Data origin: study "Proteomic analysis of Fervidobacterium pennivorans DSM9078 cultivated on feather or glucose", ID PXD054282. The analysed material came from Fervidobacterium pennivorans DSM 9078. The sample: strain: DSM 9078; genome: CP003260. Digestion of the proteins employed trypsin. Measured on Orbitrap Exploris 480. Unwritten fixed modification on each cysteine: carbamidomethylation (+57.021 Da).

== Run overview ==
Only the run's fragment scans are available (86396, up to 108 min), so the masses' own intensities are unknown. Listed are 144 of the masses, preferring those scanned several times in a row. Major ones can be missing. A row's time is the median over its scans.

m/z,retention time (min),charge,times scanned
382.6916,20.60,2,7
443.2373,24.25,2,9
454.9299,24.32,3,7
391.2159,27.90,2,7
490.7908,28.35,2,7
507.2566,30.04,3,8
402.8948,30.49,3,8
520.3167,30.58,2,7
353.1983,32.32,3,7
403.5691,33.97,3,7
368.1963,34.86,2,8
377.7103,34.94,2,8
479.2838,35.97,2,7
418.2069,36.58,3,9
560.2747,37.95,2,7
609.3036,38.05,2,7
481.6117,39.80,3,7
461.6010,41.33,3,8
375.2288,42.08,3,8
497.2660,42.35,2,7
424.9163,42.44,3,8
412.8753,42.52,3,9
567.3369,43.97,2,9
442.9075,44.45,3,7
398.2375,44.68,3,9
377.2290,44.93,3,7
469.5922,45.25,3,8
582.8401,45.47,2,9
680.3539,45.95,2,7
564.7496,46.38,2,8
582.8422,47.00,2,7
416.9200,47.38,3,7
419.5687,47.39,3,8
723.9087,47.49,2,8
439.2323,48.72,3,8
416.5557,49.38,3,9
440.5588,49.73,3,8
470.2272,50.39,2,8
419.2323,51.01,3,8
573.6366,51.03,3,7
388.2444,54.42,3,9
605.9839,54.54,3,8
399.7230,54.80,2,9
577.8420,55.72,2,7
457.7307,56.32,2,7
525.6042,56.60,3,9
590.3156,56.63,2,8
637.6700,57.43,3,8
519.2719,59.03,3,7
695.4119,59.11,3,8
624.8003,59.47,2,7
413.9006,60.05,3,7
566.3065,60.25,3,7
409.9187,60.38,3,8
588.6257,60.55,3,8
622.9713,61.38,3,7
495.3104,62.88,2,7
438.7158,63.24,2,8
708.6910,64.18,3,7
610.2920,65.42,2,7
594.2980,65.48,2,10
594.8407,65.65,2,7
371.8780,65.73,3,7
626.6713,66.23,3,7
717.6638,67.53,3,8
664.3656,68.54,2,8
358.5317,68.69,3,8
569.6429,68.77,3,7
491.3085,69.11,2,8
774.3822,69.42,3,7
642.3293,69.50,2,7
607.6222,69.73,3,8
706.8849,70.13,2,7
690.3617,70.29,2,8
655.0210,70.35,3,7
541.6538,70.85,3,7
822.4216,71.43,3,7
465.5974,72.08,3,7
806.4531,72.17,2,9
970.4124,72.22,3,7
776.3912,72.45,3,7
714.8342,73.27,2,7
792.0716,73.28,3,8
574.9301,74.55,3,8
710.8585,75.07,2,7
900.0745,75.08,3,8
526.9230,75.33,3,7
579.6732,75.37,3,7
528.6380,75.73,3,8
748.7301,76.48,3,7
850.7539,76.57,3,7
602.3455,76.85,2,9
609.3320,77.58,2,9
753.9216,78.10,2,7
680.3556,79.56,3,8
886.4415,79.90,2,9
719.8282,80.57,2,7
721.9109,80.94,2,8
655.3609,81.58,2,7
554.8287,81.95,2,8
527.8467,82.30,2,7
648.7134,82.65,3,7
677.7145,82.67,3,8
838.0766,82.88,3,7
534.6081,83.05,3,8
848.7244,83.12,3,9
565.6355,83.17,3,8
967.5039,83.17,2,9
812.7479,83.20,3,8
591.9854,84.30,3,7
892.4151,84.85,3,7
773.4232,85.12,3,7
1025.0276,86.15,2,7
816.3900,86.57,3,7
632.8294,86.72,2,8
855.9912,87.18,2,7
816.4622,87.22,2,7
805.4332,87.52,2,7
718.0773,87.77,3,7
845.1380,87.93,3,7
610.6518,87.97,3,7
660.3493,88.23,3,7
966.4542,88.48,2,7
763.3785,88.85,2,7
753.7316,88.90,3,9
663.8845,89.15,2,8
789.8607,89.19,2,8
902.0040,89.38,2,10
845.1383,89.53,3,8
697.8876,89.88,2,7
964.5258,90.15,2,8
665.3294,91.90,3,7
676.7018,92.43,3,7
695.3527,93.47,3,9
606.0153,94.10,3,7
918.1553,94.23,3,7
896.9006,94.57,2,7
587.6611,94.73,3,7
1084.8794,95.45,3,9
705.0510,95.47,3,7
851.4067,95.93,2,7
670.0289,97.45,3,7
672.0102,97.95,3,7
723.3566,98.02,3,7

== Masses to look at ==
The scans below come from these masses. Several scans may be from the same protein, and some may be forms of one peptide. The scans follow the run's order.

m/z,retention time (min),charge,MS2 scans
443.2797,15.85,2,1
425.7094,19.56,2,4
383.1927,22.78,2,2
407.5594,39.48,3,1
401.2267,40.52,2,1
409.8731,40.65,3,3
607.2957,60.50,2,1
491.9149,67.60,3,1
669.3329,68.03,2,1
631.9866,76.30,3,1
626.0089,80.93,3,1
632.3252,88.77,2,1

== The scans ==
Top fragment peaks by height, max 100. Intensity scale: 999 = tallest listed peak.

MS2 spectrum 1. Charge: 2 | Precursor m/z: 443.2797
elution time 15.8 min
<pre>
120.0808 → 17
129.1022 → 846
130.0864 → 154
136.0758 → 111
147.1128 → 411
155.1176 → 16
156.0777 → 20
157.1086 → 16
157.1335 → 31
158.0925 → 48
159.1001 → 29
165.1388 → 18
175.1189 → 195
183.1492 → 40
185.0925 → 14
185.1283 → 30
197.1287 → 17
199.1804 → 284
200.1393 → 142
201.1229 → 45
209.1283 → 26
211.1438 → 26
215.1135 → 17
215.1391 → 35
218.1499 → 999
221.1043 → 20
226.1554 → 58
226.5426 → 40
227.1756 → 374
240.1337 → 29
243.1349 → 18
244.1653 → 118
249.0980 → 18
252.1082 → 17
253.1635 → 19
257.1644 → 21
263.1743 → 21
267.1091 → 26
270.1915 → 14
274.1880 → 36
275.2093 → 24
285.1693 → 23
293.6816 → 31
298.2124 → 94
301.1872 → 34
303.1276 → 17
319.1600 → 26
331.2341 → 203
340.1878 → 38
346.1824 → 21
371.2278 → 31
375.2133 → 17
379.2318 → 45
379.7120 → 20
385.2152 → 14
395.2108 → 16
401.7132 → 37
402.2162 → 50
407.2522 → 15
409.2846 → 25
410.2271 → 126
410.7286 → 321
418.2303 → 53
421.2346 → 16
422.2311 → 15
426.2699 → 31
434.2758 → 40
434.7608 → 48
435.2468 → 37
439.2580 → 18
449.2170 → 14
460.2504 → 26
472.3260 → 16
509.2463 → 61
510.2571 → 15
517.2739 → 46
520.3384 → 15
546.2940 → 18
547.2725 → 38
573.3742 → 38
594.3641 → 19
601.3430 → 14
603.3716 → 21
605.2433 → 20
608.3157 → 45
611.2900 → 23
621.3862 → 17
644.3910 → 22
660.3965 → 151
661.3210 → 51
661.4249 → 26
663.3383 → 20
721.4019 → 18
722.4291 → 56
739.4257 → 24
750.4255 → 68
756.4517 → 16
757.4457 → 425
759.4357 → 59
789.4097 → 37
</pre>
Sequence: KPSTVVVR
Confidence: 99%
Close rivals: none close
From: Diguanylate cyclase (GGDEF) domain-containing protein (Ferpe_0420, H9UAL7)
Annotated peaks: 175.1189 = y1, 274.1880 = y2, 472.3260 = y4, 573.3742 = y5, 660.3965 = y6, 757.4457 = y7, 379.2318 = y7^2, 226.1554 = b2, 157.1086 = y1-18, 158.0925 = y1-17, 257.1644 = y2-17, 209.1283 = b2-17, 594.3641 = b6-18, 434.2758 = precursor-18^2, 434.7608 = precursor-17^2
Likely interfering peptide: NHSHEIVYNGR, 3+, precursor 442.55. Ions: 252.1082 = b2, 346.1824 = y3, 509.2463 = y4, 605.2433 = b5, 608.3157 = y5, 721.4019 = y6

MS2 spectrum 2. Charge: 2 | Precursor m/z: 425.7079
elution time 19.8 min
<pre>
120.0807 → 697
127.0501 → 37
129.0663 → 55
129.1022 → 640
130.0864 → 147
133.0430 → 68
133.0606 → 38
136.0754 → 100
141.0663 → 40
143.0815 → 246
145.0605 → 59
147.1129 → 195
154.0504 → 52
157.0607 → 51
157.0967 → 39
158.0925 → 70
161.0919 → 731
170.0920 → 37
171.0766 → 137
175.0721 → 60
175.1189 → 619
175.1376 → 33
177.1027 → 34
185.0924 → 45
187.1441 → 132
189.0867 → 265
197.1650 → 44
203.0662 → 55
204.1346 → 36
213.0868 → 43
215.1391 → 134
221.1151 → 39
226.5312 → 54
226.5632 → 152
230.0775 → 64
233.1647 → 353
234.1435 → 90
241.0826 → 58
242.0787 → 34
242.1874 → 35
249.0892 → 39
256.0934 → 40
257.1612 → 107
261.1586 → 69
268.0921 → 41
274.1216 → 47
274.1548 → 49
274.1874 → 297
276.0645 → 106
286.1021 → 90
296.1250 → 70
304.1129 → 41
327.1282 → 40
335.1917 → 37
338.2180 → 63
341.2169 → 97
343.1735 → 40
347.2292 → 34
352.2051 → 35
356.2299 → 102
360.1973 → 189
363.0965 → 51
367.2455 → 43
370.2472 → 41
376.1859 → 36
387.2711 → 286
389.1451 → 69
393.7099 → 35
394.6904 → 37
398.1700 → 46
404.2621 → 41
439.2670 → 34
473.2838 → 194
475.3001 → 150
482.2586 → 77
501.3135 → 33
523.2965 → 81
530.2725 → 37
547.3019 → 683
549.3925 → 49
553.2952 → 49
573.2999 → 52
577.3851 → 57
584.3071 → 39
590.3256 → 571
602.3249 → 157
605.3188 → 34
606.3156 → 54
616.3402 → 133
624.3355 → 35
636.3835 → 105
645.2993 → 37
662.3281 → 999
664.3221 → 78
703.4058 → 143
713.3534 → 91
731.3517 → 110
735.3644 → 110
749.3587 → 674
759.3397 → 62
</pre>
Sequence: TSDCIVR
Confidence: 99%
Close rivals: none close
From: Diguanylate cyclase (GGDEF) domain-containing protein (Ferpe_0420, H9UAL7)
Annotated peaks: 175.1189 = y1, 274.1874 = y2, 387.2711 = y3, 547.3019 = y4, 274.1548 = y4^2, 662.3281 = y5, 749.3587 = y6, 189.0867 = b2, 304.1129 = b3, 158.0925 = y1-17, 257.1612 = y2-17, 370.2472 = y3-17, 530.2725 = y4-17, 645.2993 = y5-17, 731.3517 = y6-18, 171.0766 = b2-18, 286.1021 = b3-18, 161.0919 = a2, 175.0721 = internal SD-28, 203.0662 = internal SD, 274.1216 = internal CI, 276.0645 = internal DC, 363.0965 = internal SDC, 133.0430 = Imm-C(cam)

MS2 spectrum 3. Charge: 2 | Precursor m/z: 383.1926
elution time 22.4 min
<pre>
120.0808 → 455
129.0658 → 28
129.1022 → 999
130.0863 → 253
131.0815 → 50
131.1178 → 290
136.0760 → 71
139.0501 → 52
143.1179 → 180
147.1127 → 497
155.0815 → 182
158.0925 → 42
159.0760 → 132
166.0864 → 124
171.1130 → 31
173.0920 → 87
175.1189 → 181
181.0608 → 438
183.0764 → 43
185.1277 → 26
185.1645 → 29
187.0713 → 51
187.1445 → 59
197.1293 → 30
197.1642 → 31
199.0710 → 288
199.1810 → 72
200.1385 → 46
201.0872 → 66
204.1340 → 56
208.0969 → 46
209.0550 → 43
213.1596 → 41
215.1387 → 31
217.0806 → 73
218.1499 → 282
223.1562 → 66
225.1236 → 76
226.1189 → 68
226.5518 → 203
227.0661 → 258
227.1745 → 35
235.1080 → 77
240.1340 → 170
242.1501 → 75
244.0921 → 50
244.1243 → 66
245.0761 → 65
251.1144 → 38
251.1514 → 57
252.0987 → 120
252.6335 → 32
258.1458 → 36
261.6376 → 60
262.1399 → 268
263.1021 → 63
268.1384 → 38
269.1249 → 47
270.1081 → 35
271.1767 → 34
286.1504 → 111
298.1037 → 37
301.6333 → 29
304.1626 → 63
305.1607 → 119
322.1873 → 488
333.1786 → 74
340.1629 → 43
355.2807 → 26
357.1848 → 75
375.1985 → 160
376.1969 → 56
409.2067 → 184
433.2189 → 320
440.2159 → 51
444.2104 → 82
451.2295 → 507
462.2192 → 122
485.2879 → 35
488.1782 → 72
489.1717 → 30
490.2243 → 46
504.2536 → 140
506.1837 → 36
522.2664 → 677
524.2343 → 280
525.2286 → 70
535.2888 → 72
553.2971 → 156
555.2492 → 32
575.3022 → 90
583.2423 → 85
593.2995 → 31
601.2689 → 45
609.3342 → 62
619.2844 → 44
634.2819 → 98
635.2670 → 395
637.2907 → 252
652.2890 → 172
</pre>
Sequence: unknown

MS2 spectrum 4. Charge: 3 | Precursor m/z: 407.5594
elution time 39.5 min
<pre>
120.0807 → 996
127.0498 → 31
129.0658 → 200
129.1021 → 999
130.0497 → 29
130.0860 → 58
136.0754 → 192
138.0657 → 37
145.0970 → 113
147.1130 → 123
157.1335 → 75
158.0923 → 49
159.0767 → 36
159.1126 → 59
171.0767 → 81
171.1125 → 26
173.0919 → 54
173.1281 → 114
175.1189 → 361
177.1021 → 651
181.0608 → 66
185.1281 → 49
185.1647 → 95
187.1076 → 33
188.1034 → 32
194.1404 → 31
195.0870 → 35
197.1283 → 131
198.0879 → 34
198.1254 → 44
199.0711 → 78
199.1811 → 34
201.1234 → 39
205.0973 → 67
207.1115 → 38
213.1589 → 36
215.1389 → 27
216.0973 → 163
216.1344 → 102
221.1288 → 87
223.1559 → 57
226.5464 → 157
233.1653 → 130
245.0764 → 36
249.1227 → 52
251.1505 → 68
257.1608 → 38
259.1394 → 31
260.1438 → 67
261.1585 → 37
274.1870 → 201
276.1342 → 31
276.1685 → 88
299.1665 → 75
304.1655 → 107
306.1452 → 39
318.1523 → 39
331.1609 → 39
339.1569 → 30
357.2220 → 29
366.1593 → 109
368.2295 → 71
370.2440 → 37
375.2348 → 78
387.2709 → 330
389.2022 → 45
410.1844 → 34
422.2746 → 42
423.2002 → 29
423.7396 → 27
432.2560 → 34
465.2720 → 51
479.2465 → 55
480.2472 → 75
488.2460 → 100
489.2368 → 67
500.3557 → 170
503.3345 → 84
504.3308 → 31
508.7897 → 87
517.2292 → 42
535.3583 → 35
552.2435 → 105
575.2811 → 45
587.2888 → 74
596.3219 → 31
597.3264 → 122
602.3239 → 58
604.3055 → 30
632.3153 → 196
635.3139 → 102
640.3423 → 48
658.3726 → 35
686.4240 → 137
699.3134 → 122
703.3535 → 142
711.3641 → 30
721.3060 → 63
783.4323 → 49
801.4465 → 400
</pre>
Sequence: GFSKDGELLVR
Confidence: 99%
Close rivals: none close
From: PilZ domain-containing protein (Ferpe_0178, H9U9Y6)
Annotated peaks: 175.1189 = y1, 274.1870 = y2, 387.2709 = y3, 194.1404 = y3^2, 500.3557 = y4, 686.4240 = y6, 801.4465 = y7, 465.2720 = y8^2, 508.7897 = y9^2, 205.0973 = b2, 158.0923 = y1-17, 257.1608 = y2-17, 370.2440 = y3-17, 783.4323 = y7-18, 177.1021 = a2, 331.1609 = internal SKD, 120.0807 = Imm-F

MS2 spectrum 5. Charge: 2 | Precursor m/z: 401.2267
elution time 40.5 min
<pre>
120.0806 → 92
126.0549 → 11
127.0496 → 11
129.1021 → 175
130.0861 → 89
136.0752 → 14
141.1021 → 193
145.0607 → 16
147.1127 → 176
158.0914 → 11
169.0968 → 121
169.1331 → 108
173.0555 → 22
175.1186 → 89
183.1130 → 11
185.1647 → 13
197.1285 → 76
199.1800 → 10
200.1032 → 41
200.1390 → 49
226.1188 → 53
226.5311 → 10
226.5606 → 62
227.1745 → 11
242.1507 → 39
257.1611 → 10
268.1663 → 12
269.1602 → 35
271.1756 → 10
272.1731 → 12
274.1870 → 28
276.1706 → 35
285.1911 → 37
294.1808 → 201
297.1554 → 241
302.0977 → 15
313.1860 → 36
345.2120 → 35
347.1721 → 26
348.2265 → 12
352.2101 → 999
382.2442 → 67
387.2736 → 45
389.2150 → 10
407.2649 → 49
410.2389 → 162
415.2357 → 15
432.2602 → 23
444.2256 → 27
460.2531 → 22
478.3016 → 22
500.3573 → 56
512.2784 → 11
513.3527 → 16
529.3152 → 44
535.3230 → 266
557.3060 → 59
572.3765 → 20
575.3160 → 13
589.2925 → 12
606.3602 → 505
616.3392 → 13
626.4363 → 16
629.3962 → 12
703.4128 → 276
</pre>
Against scan 4, this peptide measures about 419.22 Da lighter. The peaks in common include scan 4's y1, y2, y3 and y4.
Sequence: DGELLVR
Confidence: 75%
Close rivals: none close
From: PilZ domain-containing protein (Ferpe_0178, H9U9Y6), if the peptide is right
Annotated peaks: 175.1186 = y1, 274.1870 = y2, 387.2736 = y3, 500.3573 = y4, 629.3962 = y5, 173.0555 = b2, 302.0977 = b3, 158.0914 = y1-17, 257.1611 = y2-17, 145.0607 = a2
Likely interfering peptide: VPAGAIFK, 2+, precursor 401.74. Ions: 147.1127 = y1, 197.1285 = b2, 268.1663 = b3, 294.1808 = y2, 407.2649 = y3, 478.3016 = y4, 535.3230 = y5, 606.3602 = y6, 703.4128 = y7

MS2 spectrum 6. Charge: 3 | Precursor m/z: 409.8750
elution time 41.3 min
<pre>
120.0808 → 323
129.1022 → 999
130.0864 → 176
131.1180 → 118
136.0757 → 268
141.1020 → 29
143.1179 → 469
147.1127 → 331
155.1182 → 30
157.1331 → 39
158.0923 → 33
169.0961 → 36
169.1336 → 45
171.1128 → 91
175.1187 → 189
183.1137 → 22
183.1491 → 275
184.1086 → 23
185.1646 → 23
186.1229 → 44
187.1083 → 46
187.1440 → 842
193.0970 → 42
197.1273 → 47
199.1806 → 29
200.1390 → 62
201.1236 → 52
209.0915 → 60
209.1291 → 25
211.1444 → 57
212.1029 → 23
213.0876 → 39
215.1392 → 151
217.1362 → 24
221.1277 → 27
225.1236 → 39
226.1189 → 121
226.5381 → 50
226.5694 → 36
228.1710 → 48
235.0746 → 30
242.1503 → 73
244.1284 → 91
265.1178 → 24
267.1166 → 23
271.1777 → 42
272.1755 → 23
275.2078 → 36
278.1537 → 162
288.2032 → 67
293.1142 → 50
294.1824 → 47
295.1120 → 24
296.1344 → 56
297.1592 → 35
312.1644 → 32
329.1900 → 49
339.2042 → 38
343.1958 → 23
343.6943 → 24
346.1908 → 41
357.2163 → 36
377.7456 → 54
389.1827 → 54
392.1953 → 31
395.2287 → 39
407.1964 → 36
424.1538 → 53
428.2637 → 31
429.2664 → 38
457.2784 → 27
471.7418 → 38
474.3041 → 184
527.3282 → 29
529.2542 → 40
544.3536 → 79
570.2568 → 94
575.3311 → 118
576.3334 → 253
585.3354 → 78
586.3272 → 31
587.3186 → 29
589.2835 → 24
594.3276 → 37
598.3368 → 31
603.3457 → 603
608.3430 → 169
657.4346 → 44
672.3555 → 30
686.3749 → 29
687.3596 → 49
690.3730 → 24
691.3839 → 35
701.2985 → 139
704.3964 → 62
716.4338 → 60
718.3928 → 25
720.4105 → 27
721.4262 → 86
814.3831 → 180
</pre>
Sequence: AVDKLMYEMK
Confidence: 99%
Close rivals: none close
From: Diguanylate cyclase (GGDEF) domain-containing protein (Ferpe_0420, H9UAL7)
Annotated peaks: 147.1127 = y1, 278.1537 = y2, 407.1964 = y3, 570.2568 = y4, 701.2985 = y5, 814.3831 = y6, 471.7418 = y7^2, 529.2542 = y8^2, 171.1128 = b2, 129.1022 = y1-18, 130.0864 = y1-17, 389.1827 = y3-18, 143.1179 = a2, 343.1958 = internal VDK, 424.1538 = internal MYE, 136.0757 = Imm-Y

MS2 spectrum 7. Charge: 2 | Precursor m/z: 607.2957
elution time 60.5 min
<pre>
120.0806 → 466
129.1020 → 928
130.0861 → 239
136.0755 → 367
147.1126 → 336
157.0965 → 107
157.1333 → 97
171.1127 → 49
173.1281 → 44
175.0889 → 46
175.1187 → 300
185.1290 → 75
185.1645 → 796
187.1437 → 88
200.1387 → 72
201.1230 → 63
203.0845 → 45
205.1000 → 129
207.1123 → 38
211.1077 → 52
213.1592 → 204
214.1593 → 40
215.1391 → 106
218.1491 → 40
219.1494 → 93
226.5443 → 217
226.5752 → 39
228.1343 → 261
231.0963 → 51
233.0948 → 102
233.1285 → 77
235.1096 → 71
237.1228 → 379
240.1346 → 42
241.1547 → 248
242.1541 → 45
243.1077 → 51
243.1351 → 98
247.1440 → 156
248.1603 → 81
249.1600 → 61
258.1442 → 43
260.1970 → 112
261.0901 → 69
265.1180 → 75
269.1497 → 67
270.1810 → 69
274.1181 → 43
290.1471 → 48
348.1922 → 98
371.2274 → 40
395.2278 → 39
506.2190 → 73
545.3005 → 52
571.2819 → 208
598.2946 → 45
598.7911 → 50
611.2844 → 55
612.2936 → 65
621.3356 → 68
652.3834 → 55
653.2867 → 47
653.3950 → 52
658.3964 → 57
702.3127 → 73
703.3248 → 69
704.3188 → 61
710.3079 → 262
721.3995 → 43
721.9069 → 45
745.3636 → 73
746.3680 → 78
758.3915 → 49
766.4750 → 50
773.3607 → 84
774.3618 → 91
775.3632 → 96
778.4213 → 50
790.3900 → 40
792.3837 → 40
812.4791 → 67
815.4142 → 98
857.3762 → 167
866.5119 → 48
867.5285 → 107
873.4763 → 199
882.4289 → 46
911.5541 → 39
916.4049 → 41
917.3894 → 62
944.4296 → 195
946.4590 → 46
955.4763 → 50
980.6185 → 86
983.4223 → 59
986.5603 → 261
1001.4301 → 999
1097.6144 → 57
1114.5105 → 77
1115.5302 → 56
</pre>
Sequence: VIGSFGFSEDR
Confidence: 99%
Close rivals: none close
From: Diguanylate cyclase (GGDEF) domain-containing protein (Ferpe_0420, H9UAL7)
Annotated peaks: 175.1187 = y1, 290.1471 = y2, 506.2190 = y4, 653.2867 = y5, 710.3079 = y6, 857.3762 = y7, 1001.4301 = y9, 1114.5105 = y10, 213.1592 = b2, 270.1810 = b3, 983.4223 = y9-18, 185.1645 = a2, 598.2946 = precursor-18^2, 240.1346 = internal IGS-18, 258.1442 = internal IGS, 120.0806 = Imm-F, 598.7911 = precursor-18^2+i

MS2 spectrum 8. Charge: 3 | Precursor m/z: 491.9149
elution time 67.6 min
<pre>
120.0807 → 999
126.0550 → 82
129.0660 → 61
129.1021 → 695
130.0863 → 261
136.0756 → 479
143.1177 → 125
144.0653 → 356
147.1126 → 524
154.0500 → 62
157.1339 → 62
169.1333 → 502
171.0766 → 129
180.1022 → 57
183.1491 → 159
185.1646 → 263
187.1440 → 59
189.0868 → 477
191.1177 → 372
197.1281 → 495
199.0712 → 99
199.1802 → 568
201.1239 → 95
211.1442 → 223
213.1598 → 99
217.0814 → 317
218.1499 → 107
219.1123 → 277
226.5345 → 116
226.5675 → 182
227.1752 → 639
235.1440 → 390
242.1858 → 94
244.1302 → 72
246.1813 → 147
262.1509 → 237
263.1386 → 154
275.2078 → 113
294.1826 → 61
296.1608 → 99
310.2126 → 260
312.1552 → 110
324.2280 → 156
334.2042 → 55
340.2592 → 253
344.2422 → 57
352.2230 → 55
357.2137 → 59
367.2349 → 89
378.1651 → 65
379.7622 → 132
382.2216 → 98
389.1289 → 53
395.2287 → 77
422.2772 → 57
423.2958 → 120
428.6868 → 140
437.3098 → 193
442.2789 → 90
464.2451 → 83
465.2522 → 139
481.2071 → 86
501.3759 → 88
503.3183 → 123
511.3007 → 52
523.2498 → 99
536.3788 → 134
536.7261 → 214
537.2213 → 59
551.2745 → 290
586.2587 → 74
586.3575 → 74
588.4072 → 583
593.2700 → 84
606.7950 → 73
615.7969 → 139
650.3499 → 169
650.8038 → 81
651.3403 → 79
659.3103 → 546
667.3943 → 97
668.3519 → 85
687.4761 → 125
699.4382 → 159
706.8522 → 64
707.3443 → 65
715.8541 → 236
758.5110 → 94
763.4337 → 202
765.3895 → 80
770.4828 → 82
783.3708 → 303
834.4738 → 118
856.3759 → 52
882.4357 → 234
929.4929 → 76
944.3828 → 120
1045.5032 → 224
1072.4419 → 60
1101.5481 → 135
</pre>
Sequence: DTIVYVDMDKFK
Confidence: 99%
Close rivals: none close
From: Diguanylate cyclase (GGDEF) domain-containing protein (Ferpe_0420, H9UAL7)
Annotated peaks: 147.1126 = y1, 294.1826 = y2, 422.2772 = y3, 668.3519 = y5, 783.3708 = y6, 882.4357 = y7, 1045.5032 = y8, 523.2498 = y8^2, 217.0814 = b2, 129.1021 = y1-18, 130.0863 = y1-17, 199.0712 = b2-18, 312.1552 = b3-18, 189.0868 = a2, 378.1651 = internal YVD, 120.0807 = Imm-F, 136.0756 = Imm-Y
Likely interfering peptide: FALM(+15.99)TAIAK, 2+, precursor 491.28. Ions: 218.1499 = y2, 219.1123 = b2, 503.3183 = y5, 650.3499 = y6, 763.4337 = y7, 834.4738 = y8

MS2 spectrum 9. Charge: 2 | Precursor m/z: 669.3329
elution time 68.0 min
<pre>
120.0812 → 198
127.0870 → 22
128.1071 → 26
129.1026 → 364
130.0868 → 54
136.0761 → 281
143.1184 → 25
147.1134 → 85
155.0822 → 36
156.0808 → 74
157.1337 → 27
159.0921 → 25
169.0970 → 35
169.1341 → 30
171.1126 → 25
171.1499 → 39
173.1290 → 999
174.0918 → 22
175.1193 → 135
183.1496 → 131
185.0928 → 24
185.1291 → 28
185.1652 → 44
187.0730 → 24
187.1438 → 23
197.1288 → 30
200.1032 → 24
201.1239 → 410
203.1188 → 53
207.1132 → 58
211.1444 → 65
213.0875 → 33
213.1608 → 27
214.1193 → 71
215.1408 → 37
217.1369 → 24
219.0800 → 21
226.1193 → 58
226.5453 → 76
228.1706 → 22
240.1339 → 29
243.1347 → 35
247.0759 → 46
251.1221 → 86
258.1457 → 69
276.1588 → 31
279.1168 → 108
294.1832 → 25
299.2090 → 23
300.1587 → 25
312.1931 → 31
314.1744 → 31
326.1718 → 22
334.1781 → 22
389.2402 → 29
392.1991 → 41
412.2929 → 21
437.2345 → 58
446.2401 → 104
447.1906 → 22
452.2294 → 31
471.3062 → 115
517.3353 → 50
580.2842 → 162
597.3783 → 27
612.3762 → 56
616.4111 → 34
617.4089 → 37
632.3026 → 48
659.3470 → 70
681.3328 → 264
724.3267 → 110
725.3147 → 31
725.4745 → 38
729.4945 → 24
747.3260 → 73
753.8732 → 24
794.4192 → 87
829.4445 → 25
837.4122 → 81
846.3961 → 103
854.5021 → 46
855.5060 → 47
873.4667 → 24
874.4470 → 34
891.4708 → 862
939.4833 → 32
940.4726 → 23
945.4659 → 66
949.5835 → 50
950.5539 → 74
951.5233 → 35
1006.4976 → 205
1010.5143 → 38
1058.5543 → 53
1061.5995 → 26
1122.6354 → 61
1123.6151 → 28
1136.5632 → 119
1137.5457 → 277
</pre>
Sequence: SIMDPLTGAYNR
Confidence: 90%
Close rivals: none close
From: Diguanylate cyclase (GGDEF) domain-containing protein (Ferpe_0420, H9UAL7)
Annotated peaks: 175.1193 = y1, 452.2294 = y3, 580.2842 = y5, 681.3328 = y6, 794.4192 = y7, 891.4708 = y8, 446.2401 = y8^2, 1006.4976 = y9, 1137.5457 = y10, 201.1239 = b2, 447.1906 = b4, 873.4667 = y8-18, 874.4470 = y8-17, 437.2345 = y8-18^2, 173.1290 = a2, 183.1496 = internal PL-28, 185.0928 = internal DP-28, 187.1438 = internal LT-28, 197.1288 = internal LT-18, 211.1444 = internal PL, 213.0875 = internal DP, 215.1408 = internal LT, 219.0800 = internal MD-28, 247.0759 = internal MD, 294.1832 = internal PLT-18, 312.1931 = internal PLT, 326.1718 = internal DPL, 136.0761 = Imm-Y
Likely interfering peptide: KAVIAELEAQGYLVKIEK, 3+, precursor 668.06. Ions: 147.1134 = y1, 299.2090 = b3, 389.2402 = y3, 412.2929 = b4, 517.3353 = y4, 612.3762 = b6, 854.5021 = b8

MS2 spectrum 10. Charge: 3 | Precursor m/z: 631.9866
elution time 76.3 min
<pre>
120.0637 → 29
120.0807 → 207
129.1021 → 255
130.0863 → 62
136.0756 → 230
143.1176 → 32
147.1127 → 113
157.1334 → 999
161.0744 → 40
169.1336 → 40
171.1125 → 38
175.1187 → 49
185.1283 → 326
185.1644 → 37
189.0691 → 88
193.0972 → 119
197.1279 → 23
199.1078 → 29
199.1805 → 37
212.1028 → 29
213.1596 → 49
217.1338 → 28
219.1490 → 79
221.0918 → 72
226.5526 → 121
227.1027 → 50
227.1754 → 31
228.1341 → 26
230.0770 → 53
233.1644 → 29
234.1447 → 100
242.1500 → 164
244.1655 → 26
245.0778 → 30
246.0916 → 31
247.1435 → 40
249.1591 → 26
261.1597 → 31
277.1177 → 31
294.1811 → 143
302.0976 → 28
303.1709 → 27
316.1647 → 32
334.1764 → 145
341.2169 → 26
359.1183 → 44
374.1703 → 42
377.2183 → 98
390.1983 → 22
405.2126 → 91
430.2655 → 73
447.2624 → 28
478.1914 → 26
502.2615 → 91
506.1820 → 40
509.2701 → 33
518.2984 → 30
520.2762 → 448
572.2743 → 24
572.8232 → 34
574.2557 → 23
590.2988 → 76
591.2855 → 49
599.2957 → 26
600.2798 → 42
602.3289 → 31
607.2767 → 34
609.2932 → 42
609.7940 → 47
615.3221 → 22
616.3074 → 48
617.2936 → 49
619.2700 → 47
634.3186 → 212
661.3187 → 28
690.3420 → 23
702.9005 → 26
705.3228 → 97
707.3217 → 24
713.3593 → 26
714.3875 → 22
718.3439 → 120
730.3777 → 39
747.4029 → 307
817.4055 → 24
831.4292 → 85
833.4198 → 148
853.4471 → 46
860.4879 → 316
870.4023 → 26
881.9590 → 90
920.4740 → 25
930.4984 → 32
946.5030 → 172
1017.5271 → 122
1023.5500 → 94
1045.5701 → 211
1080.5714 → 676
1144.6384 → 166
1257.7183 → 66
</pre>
Sequence: MGGDEFLVVLKDCPVSK
Confidence: 99%
Close rivals: none close
From: Diguanylate cyclase (GGDEF) domain-containing protein (Ferpe_0420, H9UAL7)
Annotated peaks: 147.1127 = y1, 234.1447 = y2, 430.2655 = y4, 590.2988 = y5, 705.3228 = y6, 833.4198 = y7, 946.5030 = y8, 1045.5701 = y9, 1144.6384 = y10, 572.8232 = y10^2, 1257.7183 = y11, 702.9005 = y12^2, 853.4471 = y15^2, 881.9590 = y16^2, 189.0691 = b2, 246.0916 = b3, 129.1021 = y1-18, 130.0863 = y1-17, 161.0744 = a2, 230.0770 = internal GGD, 302.0976 = internal GDE, 359.1183 = internal GGDE, 120.0807 = Imm-F

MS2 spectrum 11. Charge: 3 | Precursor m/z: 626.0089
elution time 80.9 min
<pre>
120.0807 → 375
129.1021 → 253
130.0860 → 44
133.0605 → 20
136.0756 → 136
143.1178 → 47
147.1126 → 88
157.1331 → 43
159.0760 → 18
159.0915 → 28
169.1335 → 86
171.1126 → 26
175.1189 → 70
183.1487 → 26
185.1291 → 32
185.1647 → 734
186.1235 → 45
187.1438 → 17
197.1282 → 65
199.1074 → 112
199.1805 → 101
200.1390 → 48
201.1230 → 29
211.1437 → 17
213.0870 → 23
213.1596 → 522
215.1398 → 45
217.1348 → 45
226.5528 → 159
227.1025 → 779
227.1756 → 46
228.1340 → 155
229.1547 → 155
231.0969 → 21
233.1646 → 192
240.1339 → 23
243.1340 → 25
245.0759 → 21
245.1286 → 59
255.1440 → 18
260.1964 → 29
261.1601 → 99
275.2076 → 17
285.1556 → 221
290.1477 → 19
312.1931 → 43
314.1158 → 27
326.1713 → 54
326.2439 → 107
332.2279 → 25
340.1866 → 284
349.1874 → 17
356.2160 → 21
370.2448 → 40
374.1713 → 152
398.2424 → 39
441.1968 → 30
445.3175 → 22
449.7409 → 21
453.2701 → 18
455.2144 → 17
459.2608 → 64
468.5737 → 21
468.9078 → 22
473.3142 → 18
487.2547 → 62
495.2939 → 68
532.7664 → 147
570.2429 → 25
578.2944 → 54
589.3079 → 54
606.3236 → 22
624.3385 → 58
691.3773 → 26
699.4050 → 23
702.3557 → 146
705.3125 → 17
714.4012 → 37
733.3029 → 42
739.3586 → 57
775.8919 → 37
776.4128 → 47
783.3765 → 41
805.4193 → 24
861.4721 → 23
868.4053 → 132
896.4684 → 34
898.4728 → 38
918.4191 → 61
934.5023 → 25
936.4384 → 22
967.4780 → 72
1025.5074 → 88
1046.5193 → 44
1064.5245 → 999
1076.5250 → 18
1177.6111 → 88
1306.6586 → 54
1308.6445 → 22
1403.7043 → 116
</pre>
Sequence: LVIFPEIPVEDEYGKK
Confidence: 99%
Close rivals: none close
From: Beta-galactosidase (Ferpe_0817, H9UBP0)
Annotated peaks: 147.1126 = y1, 275.2076 = y2, 332.2279 = y3, 495.2939 = y4, 624.3385 = y5, 739.3586 = y6, 868.4053 = y7, 967.4780 = y8, 1064.5245 = y9, 532.7664 = y9^2, 1177.6111 = y10, 589.3079 = y10^2, 1306.6586 = y11, 1403.7043 = y12, 702.3557 = y12^2, 775.8919 = y13^2, 213.1596 = b2, 326.2439 = b3, 473.3142 = b4, 699.4050 = b6, 129.1021 = y1-18, 130.0860 = y1-17, 606.3236 = y5-18, 1046.5193 = y9-18, 185.1647 = a2, 445.3175 = a4, 169.1335 = internal PV-28, 183.1487 = internal IP-28, 186.1235 = internal GK, 197.1282 = internal PV, 199.1074 = internal PE-28, 211.1437 = internal IP, 215.1398 = internal EI-28, 217.1348 = internal FP-28, 227.1025 = internal PE, 233.1646 = internal IF-28, 243.1340 = internal EI, 245.0759 = internal ED, 245.1286 = internal FP, 261.1601 = internal IF, 326.1713 = internal PVE, 340.1866 = internal PEI, 349.1874 = internal YGK, 374.1713 = internal FPE, 441.1968 = internal PVED, 487.2547 = internal IFPE, 570.2429 = internal PVEDE, 733.3029 = internal PVEDEY, 120.0807 = Imm-F, 136.0756 = Imm-Y

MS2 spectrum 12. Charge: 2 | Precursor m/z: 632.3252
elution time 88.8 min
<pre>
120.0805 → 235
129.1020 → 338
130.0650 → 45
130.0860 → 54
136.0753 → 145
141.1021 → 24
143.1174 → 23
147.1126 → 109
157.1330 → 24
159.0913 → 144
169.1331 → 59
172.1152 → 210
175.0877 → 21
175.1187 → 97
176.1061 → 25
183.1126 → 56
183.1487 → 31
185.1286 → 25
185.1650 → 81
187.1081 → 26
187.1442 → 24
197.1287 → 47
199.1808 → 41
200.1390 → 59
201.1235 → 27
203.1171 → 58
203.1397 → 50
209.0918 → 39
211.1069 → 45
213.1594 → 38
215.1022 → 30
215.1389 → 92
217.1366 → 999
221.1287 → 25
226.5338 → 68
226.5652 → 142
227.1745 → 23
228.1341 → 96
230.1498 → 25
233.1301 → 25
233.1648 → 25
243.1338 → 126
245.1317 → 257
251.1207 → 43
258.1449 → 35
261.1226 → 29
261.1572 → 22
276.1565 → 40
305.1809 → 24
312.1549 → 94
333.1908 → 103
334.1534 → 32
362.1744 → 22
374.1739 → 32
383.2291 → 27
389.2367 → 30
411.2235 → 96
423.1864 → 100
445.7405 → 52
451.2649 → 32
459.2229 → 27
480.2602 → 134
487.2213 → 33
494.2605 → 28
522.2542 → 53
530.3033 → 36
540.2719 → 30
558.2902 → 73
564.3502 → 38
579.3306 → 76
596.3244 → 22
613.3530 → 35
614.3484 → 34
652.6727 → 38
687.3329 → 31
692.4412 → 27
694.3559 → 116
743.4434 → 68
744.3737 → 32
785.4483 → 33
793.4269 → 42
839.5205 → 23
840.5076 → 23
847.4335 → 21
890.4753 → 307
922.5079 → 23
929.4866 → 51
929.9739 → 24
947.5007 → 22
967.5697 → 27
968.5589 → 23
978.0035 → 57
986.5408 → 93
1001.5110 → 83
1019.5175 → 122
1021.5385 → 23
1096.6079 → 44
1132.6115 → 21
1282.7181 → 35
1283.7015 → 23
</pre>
Sequence: unknown

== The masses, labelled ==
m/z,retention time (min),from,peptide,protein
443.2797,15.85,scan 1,KPSTVVVR,Diguanylate cyclase (GGDEF) domain-containing protein (H9UAL7)
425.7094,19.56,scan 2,TSDCIVR,Diguanylate cyclase (GGDEF) domain-containing protein (H9UAL7)
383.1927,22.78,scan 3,unlabelled,-
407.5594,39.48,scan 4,GFSKDGELLVR,PilZ domain-containing protein (H9U9Y6)
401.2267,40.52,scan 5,DGELLVR (uncertain),"PilZ domain-containing protein (H9U9Y6), if the peptide is right"
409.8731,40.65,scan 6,AVDKLMYEMK,Diguanylate cyclase (GGDEF) domain-containing protein (H9UAL7)
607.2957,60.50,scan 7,VIGSFGFSEDR,Diguanylate cyclase (GGDEF) domain-containing protein (H9UAL7)
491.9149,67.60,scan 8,DTIVYVDMDKFK,Diguanylate cyclase (GGDEF) domain-containing protein (H9UAL7)
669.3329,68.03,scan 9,SIMDPLTGAYNR,Diguanylate cyclase (GGDEF) domain-containing protein (H9UAL7)
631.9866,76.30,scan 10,MGGDEFLVVLKDCPVSK,Diguanylate cyclase (GGDEF) domain-containing protein (H9UAL7)
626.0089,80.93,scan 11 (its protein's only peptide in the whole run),LVIFPEIPVEDEYGKK,Beta-galactosidase (H9UBP0) (rests on one peptide)
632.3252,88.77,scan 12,unlabelled,-

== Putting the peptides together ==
- Scans 1, 2, 6, 7, 8, 9 and 10: 7 peptides of Diguanylate cyclase (GGDEF) domain-containing protein (Ferpe_0420, H9UAL7). These scans cover residues 65-72, 106-116, 380-391, 403-414, 442-465 and 504-513 of its 521 residues.